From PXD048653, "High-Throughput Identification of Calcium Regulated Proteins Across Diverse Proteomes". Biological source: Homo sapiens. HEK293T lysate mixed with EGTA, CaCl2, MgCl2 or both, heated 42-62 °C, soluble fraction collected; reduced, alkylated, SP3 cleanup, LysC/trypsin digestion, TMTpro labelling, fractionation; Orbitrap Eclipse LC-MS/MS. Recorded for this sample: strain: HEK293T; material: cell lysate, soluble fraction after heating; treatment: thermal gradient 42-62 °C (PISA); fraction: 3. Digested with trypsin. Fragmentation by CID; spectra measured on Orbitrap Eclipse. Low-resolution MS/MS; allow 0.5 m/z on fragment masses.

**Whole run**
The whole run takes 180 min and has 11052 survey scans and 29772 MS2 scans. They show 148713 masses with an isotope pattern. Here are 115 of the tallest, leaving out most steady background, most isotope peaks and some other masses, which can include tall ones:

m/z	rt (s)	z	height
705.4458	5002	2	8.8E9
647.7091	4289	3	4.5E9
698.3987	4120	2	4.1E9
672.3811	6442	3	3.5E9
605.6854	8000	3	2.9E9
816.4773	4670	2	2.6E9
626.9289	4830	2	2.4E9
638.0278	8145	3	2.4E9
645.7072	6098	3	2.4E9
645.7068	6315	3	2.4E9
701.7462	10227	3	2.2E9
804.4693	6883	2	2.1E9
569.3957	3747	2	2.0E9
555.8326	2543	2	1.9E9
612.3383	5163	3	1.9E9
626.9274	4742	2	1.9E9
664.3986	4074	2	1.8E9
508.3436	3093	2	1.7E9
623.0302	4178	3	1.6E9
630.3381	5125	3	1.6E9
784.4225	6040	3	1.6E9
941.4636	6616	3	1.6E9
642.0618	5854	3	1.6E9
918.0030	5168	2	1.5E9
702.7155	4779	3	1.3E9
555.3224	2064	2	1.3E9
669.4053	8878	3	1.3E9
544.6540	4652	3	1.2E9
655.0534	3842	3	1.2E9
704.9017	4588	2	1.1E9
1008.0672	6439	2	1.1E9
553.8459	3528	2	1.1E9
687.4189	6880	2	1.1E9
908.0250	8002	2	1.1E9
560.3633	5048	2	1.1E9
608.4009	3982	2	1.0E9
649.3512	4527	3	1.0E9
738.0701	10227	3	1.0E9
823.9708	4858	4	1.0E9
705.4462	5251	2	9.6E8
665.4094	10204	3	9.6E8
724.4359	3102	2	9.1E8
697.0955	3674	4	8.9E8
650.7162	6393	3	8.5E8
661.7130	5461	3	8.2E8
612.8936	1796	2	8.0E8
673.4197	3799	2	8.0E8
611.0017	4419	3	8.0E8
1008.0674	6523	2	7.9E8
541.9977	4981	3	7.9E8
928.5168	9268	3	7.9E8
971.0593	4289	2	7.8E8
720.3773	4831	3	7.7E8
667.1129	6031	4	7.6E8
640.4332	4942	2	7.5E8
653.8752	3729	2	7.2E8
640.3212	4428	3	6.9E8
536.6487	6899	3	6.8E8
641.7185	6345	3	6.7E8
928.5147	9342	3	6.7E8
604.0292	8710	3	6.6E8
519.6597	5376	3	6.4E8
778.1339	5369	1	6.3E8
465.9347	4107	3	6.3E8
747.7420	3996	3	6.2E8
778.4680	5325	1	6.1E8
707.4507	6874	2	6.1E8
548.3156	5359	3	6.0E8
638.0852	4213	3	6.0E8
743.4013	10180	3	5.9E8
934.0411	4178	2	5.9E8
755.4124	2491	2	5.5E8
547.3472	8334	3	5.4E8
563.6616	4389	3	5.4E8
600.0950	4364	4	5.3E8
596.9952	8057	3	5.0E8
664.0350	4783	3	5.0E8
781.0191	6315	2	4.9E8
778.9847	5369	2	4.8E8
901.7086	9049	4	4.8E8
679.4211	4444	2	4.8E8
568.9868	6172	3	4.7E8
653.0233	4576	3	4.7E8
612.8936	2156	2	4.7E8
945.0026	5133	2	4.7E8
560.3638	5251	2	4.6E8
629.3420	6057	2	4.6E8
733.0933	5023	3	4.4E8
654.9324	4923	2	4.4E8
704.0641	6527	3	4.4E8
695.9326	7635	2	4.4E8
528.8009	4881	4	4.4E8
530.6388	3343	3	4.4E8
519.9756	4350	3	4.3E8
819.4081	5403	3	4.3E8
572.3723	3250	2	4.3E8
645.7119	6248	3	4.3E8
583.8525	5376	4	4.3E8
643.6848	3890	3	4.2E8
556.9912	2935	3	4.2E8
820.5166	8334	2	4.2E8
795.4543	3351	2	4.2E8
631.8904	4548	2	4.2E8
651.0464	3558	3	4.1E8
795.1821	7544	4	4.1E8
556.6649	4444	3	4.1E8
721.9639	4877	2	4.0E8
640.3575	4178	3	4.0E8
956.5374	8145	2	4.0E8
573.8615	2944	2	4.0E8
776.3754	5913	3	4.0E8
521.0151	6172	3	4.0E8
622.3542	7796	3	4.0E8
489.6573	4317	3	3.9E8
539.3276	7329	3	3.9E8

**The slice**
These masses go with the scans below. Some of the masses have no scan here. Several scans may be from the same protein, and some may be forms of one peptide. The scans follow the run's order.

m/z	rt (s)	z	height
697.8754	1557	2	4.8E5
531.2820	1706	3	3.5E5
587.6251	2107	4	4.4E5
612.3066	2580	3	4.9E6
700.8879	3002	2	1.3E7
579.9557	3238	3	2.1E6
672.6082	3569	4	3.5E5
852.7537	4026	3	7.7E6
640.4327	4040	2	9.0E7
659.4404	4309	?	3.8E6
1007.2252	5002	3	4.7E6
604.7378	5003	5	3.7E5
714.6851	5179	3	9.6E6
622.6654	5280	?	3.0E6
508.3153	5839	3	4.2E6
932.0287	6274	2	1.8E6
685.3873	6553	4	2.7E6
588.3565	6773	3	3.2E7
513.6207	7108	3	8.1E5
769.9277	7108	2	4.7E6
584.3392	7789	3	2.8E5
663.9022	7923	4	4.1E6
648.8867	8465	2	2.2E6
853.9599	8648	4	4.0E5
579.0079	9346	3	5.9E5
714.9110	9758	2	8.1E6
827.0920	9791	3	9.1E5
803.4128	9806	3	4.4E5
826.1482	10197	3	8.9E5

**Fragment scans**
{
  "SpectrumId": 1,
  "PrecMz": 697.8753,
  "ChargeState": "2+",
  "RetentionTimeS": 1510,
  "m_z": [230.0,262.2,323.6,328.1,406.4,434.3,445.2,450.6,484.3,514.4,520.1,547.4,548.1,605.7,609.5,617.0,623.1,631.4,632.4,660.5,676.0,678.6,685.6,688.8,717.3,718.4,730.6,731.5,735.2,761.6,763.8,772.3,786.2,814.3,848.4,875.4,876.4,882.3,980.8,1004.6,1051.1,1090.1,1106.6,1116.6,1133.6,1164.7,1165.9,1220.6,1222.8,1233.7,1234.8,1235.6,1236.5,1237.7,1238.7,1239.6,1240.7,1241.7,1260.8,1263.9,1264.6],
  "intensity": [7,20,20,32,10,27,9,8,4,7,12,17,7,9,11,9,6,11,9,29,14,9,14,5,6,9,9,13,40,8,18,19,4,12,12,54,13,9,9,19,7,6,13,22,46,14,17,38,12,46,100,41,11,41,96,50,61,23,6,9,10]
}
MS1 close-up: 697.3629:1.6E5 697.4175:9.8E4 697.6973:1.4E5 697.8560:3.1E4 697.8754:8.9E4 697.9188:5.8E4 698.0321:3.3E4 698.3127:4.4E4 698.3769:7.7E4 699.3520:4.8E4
Possible sequences:
* [TMTpro]-EILTNEESR (confident, 99%)
From: DnaJ homolog subfamily C member 12 (DNAJC12, Q9UKB3)
Fragment ions:
ion	m/z
y2	262.2
a1	406.4
b1	434.3
b2	547.4
b3	660.5
precursor-H2O++	688.8
y6-H2O	717.3
y6	735.2
b4	761.6
y7	848.4
b6	1004.6
b7-NH3	1116.6
b7	1133.6
b8	1220.6

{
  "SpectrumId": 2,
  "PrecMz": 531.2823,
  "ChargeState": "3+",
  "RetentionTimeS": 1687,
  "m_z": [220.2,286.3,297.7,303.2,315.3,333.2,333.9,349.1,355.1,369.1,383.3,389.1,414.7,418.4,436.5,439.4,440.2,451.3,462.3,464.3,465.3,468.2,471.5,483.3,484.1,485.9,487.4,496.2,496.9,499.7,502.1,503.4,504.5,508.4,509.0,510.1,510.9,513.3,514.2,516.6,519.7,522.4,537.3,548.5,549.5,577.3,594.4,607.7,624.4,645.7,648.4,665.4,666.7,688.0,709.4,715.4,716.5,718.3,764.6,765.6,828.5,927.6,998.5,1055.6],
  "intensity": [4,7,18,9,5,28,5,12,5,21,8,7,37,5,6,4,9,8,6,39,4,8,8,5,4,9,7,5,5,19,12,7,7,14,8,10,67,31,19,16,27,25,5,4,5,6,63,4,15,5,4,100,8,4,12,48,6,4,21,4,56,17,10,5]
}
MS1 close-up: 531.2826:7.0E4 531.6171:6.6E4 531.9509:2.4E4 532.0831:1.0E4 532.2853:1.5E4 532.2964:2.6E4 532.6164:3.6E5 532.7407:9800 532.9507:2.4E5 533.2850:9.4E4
Possible sequences:
* [TMTpro]-YSC[Carbamidomethyl]LVAGPHQR (confident, 99%)
From: DNA-directed RNA polymerase I subunit RPA43 (POLR1F, Q3B726)
Fragment ions:
ion	m/z
y5++	297.7
y2	303.2
y6++	333.2
b4++	414.7
y8++	439.4
y3	440.2
b5++	464.3
b1	468.2
b6++	499.7
y9++ or b7-H2O++	519.7
y5	594.4
y6-NH3	648.4
y6	665.4
b10++	709.4
b3	715.4
b3 iso1	716.5
y7	764.6
y7 iso1	765.6
b4	828.5
b5	927.6
b6	998.5
b7	1055.6

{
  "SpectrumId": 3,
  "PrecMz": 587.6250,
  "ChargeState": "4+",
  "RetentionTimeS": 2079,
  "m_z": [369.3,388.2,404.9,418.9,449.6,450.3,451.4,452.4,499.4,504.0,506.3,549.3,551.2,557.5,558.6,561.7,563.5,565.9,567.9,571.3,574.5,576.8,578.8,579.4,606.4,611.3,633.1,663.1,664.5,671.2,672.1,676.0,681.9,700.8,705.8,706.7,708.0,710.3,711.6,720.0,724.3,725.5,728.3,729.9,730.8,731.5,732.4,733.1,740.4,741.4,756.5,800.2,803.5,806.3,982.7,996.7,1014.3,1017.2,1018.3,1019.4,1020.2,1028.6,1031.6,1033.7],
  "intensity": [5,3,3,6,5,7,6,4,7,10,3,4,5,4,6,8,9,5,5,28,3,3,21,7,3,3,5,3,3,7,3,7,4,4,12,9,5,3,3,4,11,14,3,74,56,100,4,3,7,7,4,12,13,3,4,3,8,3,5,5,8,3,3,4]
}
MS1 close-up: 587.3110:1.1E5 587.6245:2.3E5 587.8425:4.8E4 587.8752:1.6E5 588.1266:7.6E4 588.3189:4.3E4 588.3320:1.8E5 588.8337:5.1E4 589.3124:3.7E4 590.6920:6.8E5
Possible sequences:
* [TMTpro]-K[TMTpro]VGISQENK[TMTpro]K[TMTpro] (probable, 90%)
From: PSME3-interacting protein (PSME3IP1, Q9GZU8)
Fragment ions:
ion	m/z
b4++	504.0
b8-H2O++ or b8-NH3++	724.3

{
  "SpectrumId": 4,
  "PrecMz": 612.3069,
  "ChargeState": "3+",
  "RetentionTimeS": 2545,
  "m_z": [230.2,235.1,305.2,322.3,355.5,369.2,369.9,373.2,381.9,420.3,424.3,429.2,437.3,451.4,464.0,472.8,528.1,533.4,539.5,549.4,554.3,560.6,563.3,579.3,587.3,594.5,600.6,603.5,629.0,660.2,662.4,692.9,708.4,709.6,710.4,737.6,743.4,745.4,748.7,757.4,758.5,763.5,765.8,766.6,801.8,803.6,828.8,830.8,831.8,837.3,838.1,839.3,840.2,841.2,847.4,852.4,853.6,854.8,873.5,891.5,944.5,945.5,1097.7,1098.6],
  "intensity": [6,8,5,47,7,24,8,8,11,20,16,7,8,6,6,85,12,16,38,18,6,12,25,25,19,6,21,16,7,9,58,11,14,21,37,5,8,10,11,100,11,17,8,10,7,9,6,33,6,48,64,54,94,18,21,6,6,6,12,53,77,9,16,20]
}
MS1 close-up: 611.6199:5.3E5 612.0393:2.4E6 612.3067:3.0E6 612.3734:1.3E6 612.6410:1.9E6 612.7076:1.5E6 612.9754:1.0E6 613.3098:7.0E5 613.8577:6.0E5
Possible sequences:
* [TMTpro]-DLETQPHMQEFR (confident, 99%)
From: Prolyl 3-hydroxylase 1 (P3H1, Q32P28)
Fragment ions:
ion	m/z
y2-NH3	305.2
y2	322.3
b1	420.3
y6++	424.3
y3	451.4
y7-H2O++	464.0
y7++	472.8
b2	533.4
b7-H2O++	554.3
b7++	563.3
y4	579.3
y9++	587.3
b8++	629.0
b3	662.4
b9++	692.9
y11++	708.4
y5	710.4
b4-H2O	745.4
b10++	757.4
b4	763.5
b11++	830.8
y6	847.4
b5-H2O	873.5
b5	891.5
y7	944.5
y7 iso1	945.5

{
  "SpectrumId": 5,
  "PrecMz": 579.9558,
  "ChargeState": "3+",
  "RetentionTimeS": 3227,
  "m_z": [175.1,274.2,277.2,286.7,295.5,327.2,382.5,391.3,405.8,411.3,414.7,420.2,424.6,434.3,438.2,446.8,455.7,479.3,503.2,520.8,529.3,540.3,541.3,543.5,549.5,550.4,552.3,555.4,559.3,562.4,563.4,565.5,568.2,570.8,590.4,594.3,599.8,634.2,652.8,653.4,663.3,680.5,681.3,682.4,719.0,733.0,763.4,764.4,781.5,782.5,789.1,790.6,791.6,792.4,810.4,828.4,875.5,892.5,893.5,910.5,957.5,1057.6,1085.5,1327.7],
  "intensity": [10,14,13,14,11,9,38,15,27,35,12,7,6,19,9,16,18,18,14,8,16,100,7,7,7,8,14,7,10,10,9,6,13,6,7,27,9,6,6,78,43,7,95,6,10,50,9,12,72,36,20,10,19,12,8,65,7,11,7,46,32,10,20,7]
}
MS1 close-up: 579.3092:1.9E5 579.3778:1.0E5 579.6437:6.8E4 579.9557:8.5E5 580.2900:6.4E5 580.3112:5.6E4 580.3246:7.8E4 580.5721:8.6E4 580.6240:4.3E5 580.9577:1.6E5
Possible sequences:
* [TMTpro]-EC[Carbamidomethyl]SFEQLEHVR (confident, 99%)
From: Coiled-coil domain-containing protein 28B (CCDC28B, Q9BUN5)
Fragment ions:
ion	m/z
y1	175.1
y2	274.2
y5++	327.2
y9+++	382.5
y6++	391.3
y3	411.3
b4++	414.7
b1	434.3
y7-H2O++	446.8
y7++	455.7
b5++	479.3
y8++	529.3
y4	540.3
y4 iso1	541.3
b6++	543.5
b2	594.3
b7++	599.8
y10++	652.8
y5	653.4
b3-H2O	663.3
b3	681.3
b3 iso1	682.4
b9++	733.0
y6-H2O	763.4
y6-NH3	764.4
y6	781.5
b4-H2O	810.4
b4	828.4
y7-H2O	892.5
y7	910.5
b5	957.5
y8	1057.6
b6	1085.5
b8	1327.7

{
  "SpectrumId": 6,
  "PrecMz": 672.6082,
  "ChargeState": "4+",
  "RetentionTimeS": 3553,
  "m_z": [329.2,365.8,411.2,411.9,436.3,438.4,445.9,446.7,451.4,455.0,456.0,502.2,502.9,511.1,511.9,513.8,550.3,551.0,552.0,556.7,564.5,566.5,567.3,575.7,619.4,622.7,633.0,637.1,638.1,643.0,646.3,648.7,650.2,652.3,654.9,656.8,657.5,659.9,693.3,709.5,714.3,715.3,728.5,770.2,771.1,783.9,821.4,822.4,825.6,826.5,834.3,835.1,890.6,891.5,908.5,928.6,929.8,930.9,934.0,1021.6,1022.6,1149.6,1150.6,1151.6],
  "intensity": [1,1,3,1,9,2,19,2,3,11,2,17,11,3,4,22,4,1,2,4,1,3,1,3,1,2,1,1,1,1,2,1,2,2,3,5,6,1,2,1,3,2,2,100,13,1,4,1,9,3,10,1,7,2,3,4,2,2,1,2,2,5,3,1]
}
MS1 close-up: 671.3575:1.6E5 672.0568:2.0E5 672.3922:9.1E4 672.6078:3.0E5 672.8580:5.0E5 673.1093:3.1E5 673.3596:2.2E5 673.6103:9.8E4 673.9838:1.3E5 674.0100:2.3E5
Possible sequences:
* [TMTpro]-MPC[Carbamidomethyl]QSLQPEPINTPTHTK[TMTpro] (confident, 99%)
From: Proliferation marker protein Ki-67 (MKI67, P46013)
Fragment ions:
ion	m/z
b1	436.3
y1	451.4
b5++	455.0
y11+++	513.8
y9++	656.8
b3	693.3
y11++	770.2
b4	821.4
b4 iso1	822.4
y12++	834.3
b5	908.5
b6	1021.6
b7	1149.6
b7 iso1	1150.6

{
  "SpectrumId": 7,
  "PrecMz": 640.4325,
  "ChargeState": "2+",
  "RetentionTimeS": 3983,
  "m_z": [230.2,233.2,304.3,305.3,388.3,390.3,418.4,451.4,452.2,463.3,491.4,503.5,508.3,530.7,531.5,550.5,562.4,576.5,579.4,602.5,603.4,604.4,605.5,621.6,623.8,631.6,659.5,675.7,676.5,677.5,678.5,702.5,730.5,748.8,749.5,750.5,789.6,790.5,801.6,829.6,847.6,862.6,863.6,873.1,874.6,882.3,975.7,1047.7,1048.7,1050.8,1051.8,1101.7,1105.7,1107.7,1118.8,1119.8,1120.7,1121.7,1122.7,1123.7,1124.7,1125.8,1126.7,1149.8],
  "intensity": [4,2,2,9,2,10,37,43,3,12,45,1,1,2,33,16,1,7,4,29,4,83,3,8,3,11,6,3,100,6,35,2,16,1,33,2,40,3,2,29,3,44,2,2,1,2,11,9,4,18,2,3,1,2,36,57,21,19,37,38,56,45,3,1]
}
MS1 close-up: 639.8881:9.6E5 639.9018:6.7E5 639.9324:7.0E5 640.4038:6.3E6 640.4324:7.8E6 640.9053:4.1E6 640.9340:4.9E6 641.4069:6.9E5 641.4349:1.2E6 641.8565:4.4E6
Possible sequences:
* [TMTpro]-LLAGAVK[TMTpro] (confident, 99%)
From: PSME3-interacting protein (PSME3IP1, Q9GZU8)
Fragment ions:
ion	m/z
a1	390.3
b1	418.4
y1	451.4
y1 iso1	452.2
a2	503.5
b2	531.5
y2	550.5
b3	602.5
y3-NH3	604.4
y3-NH3 iso1	605.5
y3	621.6
precursor-H2O++	631.6
b4	659.5
y4	678.5
a5	702.5
b5	730.5
y5	749.5
y5 iso1	750.5
a6	801.6
b6	829.6
y6	862.6
y6 iso1	863.6

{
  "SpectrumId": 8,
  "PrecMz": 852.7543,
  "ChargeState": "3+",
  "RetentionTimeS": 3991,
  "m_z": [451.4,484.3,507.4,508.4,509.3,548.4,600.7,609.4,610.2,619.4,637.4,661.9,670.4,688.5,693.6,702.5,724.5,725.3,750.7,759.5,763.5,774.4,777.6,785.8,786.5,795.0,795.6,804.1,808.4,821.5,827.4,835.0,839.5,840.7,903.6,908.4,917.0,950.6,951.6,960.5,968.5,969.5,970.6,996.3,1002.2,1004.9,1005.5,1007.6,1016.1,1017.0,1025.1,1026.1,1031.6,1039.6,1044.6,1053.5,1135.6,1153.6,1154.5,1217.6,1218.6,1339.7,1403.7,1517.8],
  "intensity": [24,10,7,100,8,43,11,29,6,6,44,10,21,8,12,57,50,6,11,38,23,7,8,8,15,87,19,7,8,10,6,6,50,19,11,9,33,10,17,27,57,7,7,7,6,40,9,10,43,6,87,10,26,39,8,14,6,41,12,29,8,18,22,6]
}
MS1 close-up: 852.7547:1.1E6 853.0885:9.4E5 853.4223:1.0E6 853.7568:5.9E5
Possible sequences:
* DK[TMTpro]PEEQWWNAEDSEGK[TMTpro] (probable, 95%)
From: Adapter molecule crk (CRK, P46108)
Fragment ions:
ion	m/z
y1	451.4
y2	508.4
y2 iso1	509.3
b2	548.4
b7++	609.4
y3-H2O	619.4
y3	637.4
y9++	670.4
b8++	702.5
y4	724.5
y4 iso1	725.3
b9++	759.5
y10++	763.5
b4	774.4
b10++	795.0
y5-H2O	821.5
y11++	827.4
y5	839.5
y5 iso1	840.7
b5	903.6
b12++	917.0
y6-H2O	950.6
b13-H2O++ or y6-NH3	951.6
b13++	960.5
y6	968.5
y6 iso1	969.5
y14++	1004.9
b14-H2O++	1016.1
b14++	1025.1
b6	1031.6
y7	1039.6
b15-H2O++	1044.6
b15++	1053.5
y8-H2O	1135.6
y8	1153.6
y8 iso1	1154.5
b7	1217.6
b7 iso1	1218.6
y9	1339.7
b8	1403.7
b9	1517.8

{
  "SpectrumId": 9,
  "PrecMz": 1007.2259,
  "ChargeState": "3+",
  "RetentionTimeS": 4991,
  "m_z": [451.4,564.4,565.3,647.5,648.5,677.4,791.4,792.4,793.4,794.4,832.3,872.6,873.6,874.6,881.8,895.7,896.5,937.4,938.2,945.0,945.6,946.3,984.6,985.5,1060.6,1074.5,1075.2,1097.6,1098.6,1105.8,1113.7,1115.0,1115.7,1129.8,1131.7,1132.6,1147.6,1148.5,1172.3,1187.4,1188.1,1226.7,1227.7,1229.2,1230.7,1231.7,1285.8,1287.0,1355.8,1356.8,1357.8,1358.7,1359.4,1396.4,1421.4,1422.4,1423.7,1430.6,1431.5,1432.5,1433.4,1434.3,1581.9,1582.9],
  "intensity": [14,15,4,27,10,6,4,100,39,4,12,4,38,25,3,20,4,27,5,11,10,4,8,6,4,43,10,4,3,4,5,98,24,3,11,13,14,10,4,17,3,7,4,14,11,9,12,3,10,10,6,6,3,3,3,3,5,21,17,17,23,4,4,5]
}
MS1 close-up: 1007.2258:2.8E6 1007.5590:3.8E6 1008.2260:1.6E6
Possible sequences:
* [TMTpro]-GSDLDPEEPIK[TMTpro]VEEPEPVK[TMTpro] (confident, 99%)
From: SKA complex subunit 1 (SKA1, Q96BD8)
Fragment ions:
ion	m/z
y1	451.4
b3	564.4
b3 iso1	565.3
y3	647.5
y3 iso1	648.5
b4	677.4
b5	792.4
b5 iso1	793.4
y9++	832.3
y5	873.6
y5 iso1	874.6
b11++	895.7
y11++	937.4
b12++	945.0
y6-H2O	984.6
y6-H2O iso1	985.5
b14++	1074.5
y14-H2O++	1105.8
y14++	1115.0
y7	1131.7
b8	1147.6
b8 iso1	1148.5
y15++	1172.3
b16++	1187.4
y8	1230.7
y8 iso1	1231.7
b10	1357.8

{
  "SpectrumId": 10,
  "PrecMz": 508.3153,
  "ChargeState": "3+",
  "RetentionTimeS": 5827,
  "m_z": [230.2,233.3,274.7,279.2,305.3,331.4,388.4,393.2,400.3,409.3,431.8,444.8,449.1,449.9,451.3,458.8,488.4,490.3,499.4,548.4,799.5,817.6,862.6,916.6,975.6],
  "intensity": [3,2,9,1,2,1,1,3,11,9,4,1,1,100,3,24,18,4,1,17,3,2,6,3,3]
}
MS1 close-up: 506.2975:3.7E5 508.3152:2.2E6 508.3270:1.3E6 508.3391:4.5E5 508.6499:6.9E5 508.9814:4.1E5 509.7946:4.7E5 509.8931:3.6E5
Possible sequences:
* [TMTpro]-SLDIEIPK[TMTpro] (probable, 85%)
From: Protein arginine N-methyltransferase 9 (PRMT9, Q6P2P2)
Fragment ions:
ion	m/z
y2++	274.7
b5++	431.8
y1	451.3
b6++	488.4
y2	548.4
b5	862.6
b6	975.6

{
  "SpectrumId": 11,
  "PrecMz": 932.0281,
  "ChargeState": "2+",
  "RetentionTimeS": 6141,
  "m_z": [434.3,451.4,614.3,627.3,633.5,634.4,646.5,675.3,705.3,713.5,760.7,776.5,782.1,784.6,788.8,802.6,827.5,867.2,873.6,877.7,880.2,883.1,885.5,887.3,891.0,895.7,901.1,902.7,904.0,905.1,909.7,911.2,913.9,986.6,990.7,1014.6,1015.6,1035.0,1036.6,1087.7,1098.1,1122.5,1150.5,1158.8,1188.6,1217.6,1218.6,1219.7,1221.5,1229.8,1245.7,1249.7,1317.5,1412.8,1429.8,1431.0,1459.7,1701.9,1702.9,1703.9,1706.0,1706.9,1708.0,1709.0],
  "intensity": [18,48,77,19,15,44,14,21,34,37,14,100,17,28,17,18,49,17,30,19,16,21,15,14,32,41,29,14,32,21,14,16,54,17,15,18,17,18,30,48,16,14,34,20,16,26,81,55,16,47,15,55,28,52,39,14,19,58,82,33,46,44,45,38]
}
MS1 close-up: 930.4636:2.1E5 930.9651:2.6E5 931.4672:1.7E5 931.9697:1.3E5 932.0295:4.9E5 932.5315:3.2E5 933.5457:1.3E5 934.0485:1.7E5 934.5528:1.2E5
Possible sequences:
* [TMTpro]-EAEAAFLNVYK[TMTpro] (confident, 99%)
From: Homeobox protein cut-like 1 (CUX1, P39880)
Fragment ions:
ion	m/z
b1	434.3
y1	451.4
y2	614.3
b3	634.4
b4	705.3
y3	713.5
b5	776.5
y4	827.5
b7	1036.6
y6	1087.7
b8	1150.5
y7	1158.8
y8	1229.8
b9	1249.7
b10	1412.8
y10	1429.8
y10 iso1	1431.0

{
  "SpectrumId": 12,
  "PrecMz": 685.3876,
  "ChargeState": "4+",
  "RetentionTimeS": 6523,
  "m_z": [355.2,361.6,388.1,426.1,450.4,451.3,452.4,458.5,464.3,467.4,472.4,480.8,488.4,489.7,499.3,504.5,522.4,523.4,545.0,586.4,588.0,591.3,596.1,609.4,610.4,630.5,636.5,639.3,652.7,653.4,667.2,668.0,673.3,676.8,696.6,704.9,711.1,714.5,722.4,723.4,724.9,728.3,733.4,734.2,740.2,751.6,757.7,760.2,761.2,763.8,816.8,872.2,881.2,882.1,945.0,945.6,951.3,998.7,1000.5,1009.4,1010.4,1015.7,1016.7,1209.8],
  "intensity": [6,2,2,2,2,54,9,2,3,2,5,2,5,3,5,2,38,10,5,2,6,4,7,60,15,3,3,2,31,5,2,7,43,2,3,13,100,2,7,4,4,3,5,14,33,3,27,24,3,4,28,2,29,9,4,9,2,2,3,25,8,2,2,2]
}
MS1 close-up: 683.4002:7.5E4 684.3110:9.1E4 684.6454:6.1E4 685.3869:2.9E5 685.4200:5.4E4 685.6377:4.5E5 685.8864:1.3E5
Possible sequences:
* [TMTpro]-LRENSASQISQLEQQLSAK[TMTpro] (confident, 99%)
From: Homeobox protein cut-like 1 (CUX1, P39880)
Fragment ions:
ion	m/z
y1	451.3
y1 iso1	452.4
y2	522.4
y2 iso1	523.4
y3-H2O	591.3
y3	609.4
y3 iso1	610.4
b9++	652.7
y4	722.4
y4 iso1	723.4
b11++	760.2
b12++	816.8
b13++	881.2
b14++	945.0
b15++	1009.4

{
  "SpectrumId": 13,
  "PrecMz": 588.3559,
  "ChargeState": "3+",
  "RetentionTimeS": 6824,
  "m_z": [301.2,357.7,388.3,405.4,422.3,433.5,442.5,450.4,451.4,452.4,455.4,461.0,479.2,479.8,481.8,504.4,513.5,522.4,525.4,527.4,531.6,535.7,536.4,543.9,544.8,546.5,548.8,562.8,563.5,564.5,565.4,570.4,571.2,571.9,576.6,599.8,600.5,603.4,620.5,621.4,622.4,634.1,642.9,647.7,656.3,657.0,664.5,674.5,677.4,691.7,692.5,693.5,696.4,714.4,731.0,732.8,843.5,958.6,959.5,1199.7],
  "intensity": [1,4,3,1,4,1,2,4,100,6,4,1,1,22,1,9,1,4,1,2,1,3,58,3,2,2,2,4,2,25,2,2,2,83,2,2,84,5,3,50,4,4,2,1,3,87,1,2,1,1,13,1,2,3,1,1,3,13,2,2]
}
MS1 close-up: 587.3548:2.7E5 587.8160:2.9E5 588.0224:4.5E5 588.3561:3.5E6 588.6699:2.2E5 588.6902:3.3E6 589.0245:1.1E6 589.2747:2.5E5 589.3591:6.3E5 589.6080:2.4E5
Possible sequences:
* [TMTpro]-AQPLEDLAGLK[TMTpro] (confident, 99%)
From: Proliferation marker protein Ki-67 (MKI67, P46013)
Fragment ions:
ion	m/z
b5++	422.3
y1	451.4
y1 iso1	452.4
b6++	479.8
b2	504.4
b7++	536.4
b8-H2O++	562.8
y2	564.5
y2 iso1	565.4
b8++	571.9
b9++	600.5
y3-H2O	603.4
y3	621.4
y3 iso1	622.4
b10++	657.0
y4-H2O	674.5
y4	692.5
y4 iso1	693.5
b4	714.4
b5	843.5
b6	958.6
b6 iso1	959.5
b9	1199.7

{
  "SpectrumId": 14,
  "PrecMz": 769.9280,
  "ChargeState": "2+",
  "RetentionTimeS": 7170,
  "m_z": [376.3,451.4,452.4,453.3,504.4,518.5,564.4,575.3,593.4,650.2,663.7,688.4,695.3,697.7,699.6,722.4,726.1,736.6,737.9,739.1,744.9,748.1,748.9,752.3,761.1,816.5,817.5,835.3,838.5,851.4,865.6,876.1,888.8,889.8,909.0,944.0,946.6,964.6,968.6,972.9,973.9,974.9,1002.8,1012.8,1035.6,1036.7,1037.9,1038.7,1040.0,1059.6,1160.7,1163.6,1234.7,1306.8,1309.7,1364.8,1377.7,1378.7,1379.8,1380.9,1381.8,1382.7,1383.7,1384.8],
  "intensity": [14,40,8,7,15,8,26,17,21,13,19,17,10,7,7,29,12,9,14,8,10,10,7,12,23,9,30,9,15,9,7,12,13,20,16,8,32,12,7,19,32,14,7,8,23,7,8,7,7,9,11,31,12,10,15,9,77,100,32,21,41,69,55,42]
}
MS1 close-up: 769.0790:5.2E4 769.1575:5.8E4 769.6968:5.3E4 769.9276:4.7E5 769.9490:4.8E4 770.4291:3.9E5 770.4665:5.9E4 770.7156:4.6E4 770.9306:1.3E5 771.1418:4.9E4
Possible sequences:
* [TMTpro]-AQALEELTGFR (confident, 99%)
From: Proliferation marker protein Ki-67 (MKI67, P46013)
Fragment ions:
ion	m/z
b1	376.3
b2	504.4
y9++	518.5
b3	575.3
y5	593.4
b4	688.4
y6	722.4
precursor-H2O++	761.1
b5	817.5
y7	851.4
b6	946.6
y8	964.6
y9	1035.6
y9 iso1	1036.7
b7	1059.6
b8	1160.7
y10	1163.6
b10	1364.8

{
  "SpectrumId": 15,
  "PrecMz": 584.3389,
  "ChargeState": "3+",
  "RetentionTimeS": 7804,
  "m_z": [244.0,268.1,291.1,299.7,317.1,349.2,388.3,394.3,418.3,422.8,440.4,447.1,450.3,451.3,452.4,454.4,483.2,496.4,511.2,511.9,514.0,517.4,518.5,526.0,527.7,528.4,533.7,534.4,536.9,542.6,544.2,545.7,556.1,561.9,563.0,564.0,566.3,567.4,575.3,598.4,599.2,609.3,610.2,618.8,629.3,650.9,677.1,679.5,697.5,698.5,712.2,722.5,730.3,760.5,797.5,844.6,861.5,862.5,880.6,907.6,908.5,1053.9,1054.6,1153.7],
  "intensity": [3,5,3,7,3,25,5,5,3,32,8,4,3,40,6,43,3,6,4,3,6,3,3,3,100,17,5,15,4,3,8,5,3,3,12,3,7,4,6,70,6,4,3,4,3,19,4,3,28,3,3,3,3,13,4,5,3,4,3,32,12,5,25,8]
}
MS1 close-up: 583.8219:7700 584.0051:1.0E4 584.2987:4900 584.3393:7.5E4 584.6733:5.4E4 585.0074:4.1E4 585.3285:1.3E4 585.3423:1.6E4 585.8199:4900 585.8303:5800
Possible sequences:
* [TMTpro]-LVDQFFVM[Oxidation]K[TMTpro] (confident, 99%)
From: Dedicator of cytokinesis protein 4 (DOCK4, Q8N1I0)
Fragment ions:
ion	m/z
y2++	299.7
y3++	349.2
b1	418.3
y4++	422.8
y1	451.3
y1 iso1	452.4
b5++	454.4
y5++	496.4
b2	517.4
b6++	527.7
y2	598.4
b8++	650.9
y3	697.5
y3 iso1	698.5
b4	760.5
y4	844.6
b5	907.6
b5 iso1	908.5
b6	1054.6
b7	1153.7

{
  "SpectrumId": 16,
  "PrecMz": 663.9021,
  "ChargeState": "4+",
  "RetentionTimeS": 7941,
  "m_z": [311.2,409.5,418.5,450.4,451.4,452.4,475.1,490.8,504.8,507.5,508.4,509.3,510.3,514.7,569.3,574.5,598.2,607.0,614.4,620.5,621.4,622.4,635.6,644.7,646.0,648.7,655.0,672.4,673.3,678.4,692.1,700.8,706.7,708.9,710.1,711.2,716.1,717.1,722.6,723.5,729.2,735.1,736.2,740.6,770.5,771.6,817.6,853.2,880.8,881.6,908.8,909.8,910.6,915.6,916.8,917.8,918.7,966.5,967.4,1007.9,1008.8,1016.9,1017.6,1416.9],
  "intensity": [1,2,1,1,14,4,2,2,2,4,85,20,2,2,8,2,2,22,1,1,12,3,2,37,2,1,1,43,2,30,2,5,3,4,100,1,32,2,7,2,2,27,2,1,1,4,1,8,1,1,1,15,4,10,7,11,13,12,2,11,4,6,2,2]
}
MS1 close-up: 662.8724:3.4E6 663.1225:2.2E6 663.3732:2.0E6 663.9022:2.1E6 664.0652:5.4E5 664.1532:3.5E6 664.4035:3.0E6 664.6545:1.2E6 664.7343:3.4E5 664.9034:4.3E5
Possible sequences:
* [TMTpro]-RK[TMTpro]DFVSEAYLITLGK[TMTpro] (possible, 50%)
* [TMTpro]-RK[TMTpro]DFVSEAYLLTLGK[TMTpro] (possible, 50%)
From: Cytoplasmic FMR1-interacting protein 2 (CYFIP2, Q96F07) (or a close relative)
Fragment ions under the best match:
ion	m/z
y1	451.4
y1 iso1	452.4
b3++	504.8
y2	508.4
y2 iso1	509.3
b10+++	607.0
y3	621.4
y3 iso1	622.4
b11+++	644.7
b12+++	678.4
b13+++	716.1
y4	722.6
y4 iso1	723.5
b14+++	735.1
b8++	771.6
b9++	853.2
b10++	909.8
b11++	966.5
b12-H2O++	1007.9
b12++	1016.9

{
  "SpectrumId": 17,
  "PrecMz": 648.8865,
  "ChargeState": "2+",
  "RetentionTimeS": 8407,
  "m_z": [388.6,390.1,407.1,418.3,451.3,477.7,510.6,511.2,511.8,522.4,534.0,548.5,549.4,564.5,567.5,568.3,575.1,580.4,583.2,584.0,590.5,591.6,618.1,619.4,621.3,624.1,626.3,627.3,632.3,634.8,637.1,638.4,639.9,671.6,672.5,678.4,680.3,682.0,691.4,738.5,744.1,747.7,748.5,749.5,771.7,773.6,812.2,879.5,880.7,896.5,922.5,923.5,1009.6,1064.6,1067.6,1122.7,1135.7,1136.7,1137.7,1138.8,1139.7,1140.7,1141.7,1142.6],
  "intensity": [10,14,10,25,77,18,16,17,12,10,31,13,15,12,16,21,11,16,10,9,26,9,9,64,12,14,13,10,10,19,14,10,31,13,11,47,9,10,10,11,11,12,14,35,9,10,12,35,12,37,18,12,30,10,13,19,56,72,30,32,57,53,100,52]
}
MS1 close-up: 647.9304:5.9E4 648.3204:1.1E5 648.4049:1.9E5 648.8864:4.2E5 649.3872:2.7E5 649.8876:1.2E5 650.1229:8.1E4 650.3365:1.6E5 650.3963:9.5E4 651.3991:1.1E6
Possible sequences:
* [TMTpro]-LMEAFILR (confident, 99%)
From: Cytoplasmic tRNA 2-thiolation protein 2 (CTU2, Q2VPK5)
Fragment ions:
ion	m/z
b1	418.3
y4	548.5
b2	549.4
y5	619.4
precursor-H2O++	639.9
b3	678.4
y6	748.5
b4	749.5
y7	879.5
y7 iso1	880.7
b5	896.5
b6	1009.6
b7	1122.7

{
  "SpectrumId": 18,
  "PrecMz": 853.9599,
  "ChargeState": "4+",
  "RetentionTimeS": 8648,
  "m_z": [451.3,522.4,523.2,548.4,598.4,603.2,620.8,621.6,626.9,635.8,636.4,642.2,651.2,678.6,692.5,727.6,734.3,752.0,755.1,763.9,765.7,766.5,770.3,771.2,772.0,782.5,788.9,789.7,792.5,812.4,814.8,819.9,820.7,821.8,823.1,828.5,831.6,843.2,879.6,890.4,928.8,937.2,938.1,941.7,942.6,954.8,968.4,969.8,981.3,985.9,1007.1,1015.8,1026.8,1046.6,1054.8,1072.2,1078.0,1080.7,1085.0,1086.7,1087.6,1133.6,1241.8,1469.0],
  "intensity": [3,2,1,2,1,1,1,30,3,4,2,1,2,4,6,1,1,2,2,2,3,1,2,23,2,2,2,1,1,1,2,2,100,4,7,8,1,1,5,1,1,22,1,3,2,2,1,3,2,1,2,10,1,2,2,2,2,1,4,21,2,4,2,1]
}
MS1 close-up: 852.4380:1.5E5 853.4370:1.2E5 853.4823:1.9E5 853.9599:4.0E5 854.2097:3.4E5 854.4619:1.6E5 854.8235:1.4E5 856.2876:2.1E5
Possible sequences:
* [TMTpro]-FQAMYTSHLFNLDPSDPNFK[TMTpro]K[TMTpro] (confident, 99%)
From: ESF1 homolog (ESF1, Q9H501)
Fragment ions:
ion	m/z
y1	451.3
y5++	621.6
b8++	635.8
b3	651.2
b9++	692.5
b10++	765.7
y8++	771.2
b4	782.5
b11++	823.1
y9++	828.5
b12++	879.6
b13++	937.2
y12++	1015.8
b6	1046.6
b16++	1086.7
b7	1133.6
y5	1241.8

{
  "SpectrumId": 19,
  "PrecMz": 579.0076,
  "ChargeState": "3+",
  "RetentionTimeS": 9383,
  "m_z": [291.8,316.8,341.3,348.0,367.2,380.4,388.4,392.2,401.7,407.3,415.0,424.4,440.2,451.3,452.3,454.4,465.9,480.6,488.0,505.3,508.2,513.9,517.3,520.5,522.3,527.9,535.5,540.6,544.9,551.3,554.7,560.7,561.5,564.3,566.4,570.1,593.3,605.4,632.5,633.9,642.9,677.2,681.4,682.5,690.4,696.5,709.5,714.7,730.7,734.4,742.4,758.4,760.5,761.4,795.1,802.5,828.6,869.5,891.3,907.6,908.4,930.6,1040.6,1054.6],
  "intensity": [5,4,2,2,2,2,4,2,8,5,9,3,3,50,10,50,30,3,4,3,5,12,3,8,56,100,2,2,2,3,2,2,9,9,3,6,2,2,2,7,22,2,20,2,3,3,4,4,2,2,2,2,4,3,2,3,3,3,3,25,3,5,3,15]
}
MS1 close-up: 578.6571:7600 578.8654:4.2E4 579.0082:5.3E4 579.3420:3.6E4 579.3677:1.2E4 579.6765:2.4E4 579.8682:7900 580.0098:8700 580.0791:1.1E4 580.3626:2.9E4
Relative to scan 15, the neutral mass is about 15.99 Da lighter. Recurring here: that scan's b2, b4, b5, b5++, b6, b6++ and y1. Moved by the same mass, divided by the ion's charge: scan 15's b8++ to 642.9, y3 to 681.4, y3++ to 341.3, y4 to 828.6, y4++ to 415.0.
Possible sequences:
* [TMTpro]-LVDQFFVMK[TMTpro] (confident, 99%)
From: Dedicator of cytokinesis protein 4 (DOCK4, Q8N1I0)
Fragment ions:
ion	m/z
y3++	341.3
y4++	415.0
y1	451.3
y1 iso1	452.3
b5++	454.4
b2	517.3
b6++	527.9
y2-H2O	564.3
b3	632.5
b8++	642.9
y3	681.4
y3 iso1	682.5
b4	760.5
y4	828.6
b5	907.6
b5 iso1	908.4
b6	1054.6

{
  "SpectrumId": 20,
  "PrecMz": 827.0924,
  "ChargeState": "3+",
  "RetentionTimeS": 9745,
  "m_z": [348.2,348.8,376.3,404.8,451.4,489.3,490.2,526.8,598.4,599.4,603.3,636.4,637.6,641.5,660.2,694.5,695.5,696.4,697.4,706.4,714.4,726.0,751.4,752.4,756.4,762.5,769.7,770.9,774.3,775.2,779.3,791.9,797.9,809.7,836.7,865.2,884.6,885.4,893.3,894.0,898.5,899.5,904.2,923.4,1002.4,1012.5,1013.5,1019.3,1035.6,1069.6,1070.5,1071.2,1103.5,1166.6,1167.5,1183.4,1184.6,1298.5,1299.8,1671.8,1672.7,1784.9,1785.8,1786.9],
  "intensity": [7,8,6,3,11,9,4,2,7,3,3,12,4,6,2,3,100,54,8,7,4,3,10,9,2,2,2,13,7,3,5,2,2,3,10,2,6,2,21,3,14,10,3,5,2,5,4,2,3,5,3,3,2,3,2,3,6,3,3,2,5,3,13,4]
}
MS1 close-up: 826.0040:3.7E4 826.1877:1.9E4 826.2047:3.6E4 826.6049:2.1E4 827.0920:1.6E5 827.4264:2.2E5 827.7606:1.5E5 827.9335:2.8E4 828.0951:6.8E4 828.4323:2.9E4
Possible sequences:
* [TMTpro]-ALFDFNGNDEEDLPFK[TMTpro] (confident, 99%)
From: Adapter molecule crk (CRK, P46108)
Fragment ions:
ion	m/z
b1	376.3
y4++	404.8
y1	451.4
b2	489.3
b2 iso1	490.2
y6++	526.8
y2	598.4
y2 iso1	599.4
b3	636.4
b3 iso1	637.6
y3	695.5
y3 iso1	696.4
b10++	714.4
b4	751.4
b12++	836.7
y12++	865.2
b13++	893.3
b5	898.5
b5 iso1	899.5
y5	923.4
b6	1012.5
b6 iso1	1013.5
y6-NH3	1035.6
b7	1069.6
b7 iso1	1070.5
b8-NH3	1166.6
b8-NH3 iso1	1167.5
b9	1298.5
b12	1671.8
b13	1784.9

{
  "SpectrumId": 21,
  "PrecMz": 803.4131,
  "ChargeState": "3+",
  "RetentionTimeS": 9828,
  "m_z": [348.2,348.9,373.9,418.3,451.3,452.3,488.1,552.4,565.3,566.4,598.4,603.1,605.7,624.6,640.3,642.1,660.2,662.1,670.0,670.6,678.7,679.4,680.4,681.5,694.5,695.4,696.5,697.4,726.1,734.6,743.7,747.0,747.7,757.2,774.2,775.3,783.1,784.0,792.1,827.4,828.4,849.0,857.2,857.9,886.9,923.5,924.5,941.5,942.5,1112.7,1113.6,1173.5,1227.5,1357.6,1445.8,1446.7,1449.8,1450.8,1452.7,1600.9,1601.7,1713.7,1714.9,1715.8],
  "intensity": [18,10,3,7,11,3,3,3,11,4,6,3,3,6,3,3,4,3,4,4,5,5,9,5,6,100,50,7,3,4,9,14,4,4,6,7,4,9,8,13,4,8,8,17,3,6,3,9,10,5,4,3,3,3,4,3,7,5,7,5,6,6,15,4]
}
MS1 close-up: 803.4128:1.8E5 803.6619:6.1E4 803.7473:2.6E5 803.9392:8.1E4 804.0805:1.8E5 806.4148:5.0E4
Against scan 20, the neutral mass is about 71.04 Da lighter. Shared peaks include scan 20's y1, y2 and y3. Moved by the same mass: scan 20's b2 to 418.3 (b1 here), b3 to 565.3 (b2 here), b4 to 680.4 (b3 here), b5 to 827.4 (b4 here), b6 to 941.5 (b5 here).
Possible sequences:
* [TMTpro]-LFDFNGNDEEDLPFK[TMTpro] (confident, 99%)
From: Adapter molecule crk (CRK, P46108)
Fragment ions:
ion	m/z
y3++	348.2
b1	418.3
y1	451.3
y1 iso1	452.3
b2	565.3
b2 iso1	566.4
y2	598.4
b9-H2O++	670.0
b3	680.4
y3	695.4
y3 iso1	696.5
b10++	743.7
b4	827.4
b4 iso1	828.4
b5	941.5
b7	1112.7
b7 iso1	1113.6
b8	1227.5
b12	1713.7

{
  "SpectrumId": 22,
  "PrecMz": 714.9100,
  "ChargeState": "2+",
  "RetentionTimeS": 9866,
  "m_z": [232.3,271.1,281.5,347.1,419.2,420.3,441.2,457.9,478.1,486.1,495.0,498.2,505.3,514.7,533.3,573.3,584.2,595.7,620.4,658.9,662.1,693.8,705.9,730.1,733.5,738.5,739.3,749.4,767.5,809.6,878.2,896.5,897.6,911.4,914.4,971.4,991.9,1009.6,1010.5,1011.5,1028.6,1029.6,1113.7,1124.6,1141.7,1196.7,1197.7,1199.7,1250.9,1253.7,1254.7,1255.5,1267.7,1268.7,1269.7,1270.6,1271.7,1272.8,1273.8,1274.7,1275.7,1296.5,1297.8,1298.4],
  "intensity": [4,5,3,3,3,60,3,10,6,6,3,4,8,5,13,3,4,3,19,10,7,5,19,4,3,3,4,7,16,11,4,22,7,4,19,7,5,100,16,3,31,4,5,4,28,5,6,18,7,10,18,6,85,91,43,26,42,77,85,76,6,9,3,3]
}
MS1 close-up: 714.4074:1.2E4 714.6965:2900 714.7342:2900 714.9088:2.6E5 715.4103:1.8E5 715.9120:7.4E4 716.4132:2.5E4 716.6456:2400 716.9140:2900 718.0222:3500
Possible sequences:
* [TMTpro]-DLSFFGGLLR (confident, 99%)
From: Prolyl 3-hydroxylase 1 (P3H1, Q32P28)
Fragment ions:
ion	m/z
y2-NH3	271.1
b1	420.3
y4-NH3	441.2
a2 or y9++	505.3
b2	533.3
b3	620.4
precursor-H2O++	705.9
b4-H2O	749.4
b4	767.5
y7	809.6
y8	896.5
y8 iso1	897.6
b5	914.4
b6	971.4
y9	1009.6
b7	1028.6
b7 iso1	1029.6
a8	1113.7
b8	1141.7
b9	1254.7

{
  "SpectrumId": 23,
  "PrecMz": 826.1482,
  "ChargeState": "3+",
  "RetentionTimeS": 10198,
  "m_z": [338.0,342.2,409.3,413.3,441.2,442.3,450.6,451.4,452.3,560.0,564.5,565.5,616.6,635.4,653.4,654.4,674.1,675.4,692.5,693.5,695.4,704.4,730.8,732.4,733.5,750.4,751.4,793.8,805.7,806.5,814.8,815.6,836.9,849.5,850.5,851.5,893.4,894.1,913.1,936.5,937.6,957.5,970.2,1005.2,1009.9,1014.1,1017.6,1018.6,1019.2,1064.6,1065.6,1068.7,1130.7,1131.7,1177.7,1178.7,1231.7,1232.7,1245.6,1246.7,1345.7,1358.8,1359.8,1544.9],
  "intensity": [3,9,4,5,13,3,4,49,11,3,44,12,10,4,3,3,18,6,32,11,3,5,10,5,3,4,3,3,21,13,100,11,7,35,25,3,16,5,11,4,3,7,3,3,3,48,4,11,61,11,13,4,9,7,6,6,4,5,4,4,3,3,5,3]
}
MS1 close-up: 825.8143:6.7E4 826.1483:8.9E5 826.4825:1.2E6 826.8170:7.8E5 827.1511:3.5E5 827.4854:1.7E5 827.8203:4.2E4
Possible sequences:
* LIDVPDPVPALDLGQQLQLK[TMTpro] (confident, 99%)
From: Homeobox protein cut-like 1 (CUX1, P39880)
Fragment ions:
ion	m/z
b3	342.2
a4	413.3
b4	441.2
b4 iso1	442.3
y1	451.4
y1 iso1	452.3
y7++	560.0
y2	564.5
y2 iso1	565.5
y8++	616.6
b6-H2O	635.4
b6	653.4
y9++	674.1
y3-NH3	675.4
y3	692.5
y3 iso1	693.5
y10++	730.8
b7-H2O	732.4
b7-H2O iso1	733.5
b7	750.4
y4 or y12-H2O++	805.7
y12++	814.8
b8	849.5
b8 iso1	850.5
b17++	893.4
y15++	970.2
b10	1017.6
y16++	1018.6
b11	1130.7
b11 iso1	1131.7
y8	1231.7
b12	1245.6
b13	1358.8

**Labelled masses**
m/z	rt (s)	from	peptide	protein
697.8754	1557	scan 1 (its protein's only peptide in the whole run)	[TMTpro]-EILTNEESR	DNAJC12 (rests on one peptide)
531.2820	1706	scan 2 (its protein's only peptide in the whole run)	[TMTpro]-YSC[Carbamidomethyl]LVAGPHQR	POLR1F (rests on one peptide)
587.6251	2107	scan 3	[TMTpro]-K[TMTpro]VGISQENK[TMTpro]K[TMTpro]	PSME3IP1
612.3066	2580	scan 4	[TMTpro]-DLETQPHMQEFR	P3H1
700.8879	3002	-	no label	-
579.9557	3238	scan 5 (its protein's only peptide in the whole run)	[TMTpro]-EC[Carbamidomethyl]SFEQLEHVR	CCDC28B (rests on one peptide)
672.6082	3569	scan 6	[TMTpro]-MPC[Carbamidomethyl]QSLQPEPINTPTHTK[TMTpro]	MKI67
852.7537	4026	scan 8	DK[TMTpro]PEEQWWNAEDSEGK[TMTpro]	CRK
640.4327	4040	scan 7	[TMTpro]-LLAGAVK[TMTpro]	PSME3IP1
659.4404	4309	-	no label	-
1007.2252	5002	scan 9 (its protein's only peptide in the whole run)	[TMTpro]-GSDLDPEEPIK[TMTpro]VEEPEPVK[TMTpro]	SKA1 (rests on one peptide)
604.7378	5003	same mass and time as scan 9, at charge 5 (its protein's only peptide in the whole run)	[TMTpro]-GSDLDPEEPIK[TMTpro]VEEPEPVK[TMTpro]	SKA1 (rests on one peptide)
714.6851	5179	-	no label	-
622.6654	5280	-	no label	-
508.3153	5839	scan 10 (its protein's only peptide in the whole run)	[TMTpro]-SLDIEIPK[TMTpro]	PRMT9 (rests on one peptide)
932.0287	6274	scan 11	[TMTpro]-EAEAAFLNVYK[TMTpro]	CUX1
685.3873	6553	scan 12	[TMTpro]-LRENSASQISQLEQQLSAK[TMTpro]	CUX1
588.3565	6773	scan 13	[TMTpro]-AQPLEDLAGLK[TMTpro]	MKI67
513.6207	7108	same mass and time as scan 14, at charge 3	[TMTpro]-AQALEELTGFR	MKI67
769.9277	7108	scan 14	[TMTpro]-AQALEELTGFR	MKI67
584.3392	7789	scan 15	[TMTpro]-LVDQFFVM[Oxidation]K[TMTpro]	DOCK4
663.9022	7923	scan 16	[TMTpro]-RK[TMTpro]DFVSEAYLITLGK[TMTpro] (I or L uncertain)	CYFIP2 (or a close relative)
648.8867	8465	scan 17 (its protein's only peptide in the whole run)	[TMTpro]-LMEAFILR	CTU2 (rests on one peptide)
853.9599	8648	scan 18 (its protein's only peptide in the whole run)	[TMTpro]-FQAMYTSHLFNLDPSDPNFK[TMTpro]K[TMTpro]	ESF1 (rests on one peptide)
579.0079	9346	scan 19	[TMTpro]-LVDQFFVMK[TMTpro]	DOCK4
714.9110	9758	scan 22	[TMTpro]-DLSFFGGLLR	P3H1
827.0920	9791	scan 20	[TMTpro]-ALFDFNGNDEEDLPFK[TMTpro]	CRK
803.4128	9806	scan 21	[TMTpro]-LFDFNGNDEEDLPFK[TMTpro]	CRK
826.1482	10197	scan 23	LIDVPDPVPALDLGQQLQLK[TMTpro]	CUX1

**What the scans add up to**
- Scans 3 and 7: 2 peptides of PSME3-interacting protein (PSME3IP1, Q9GZU8). These scans cover residues 121-130 and 152-158 of its 254 residues.
- Scans 4 and 22: 2 peptides of Prolyl 3-hydroxylase 1 (P3H1, Q32P28). These scans cover residues 106-115 and 199-210 of its 736 residues.
- Scans 6, 13 and 14: 3 peptides of Proliferation marker protein Ki-67 (MKI67, P46013). These scans cover residues 1005-1022, 1461-1471 and 1826-1836 of its 3256 residues.
- Scans 8, 20 and 21: 3 peptides of Adapter molecule crk (CRK, P46108). These scans cover residues 139-154 and 163-178 of its 304 residues.
- Scans 11, 12 and 23: 3 peptides of Homeobox protein cut-like 1 (CUX1, P39880). These scans cover residues 73-83, 85-104 and 316-334 of its 1505 residues.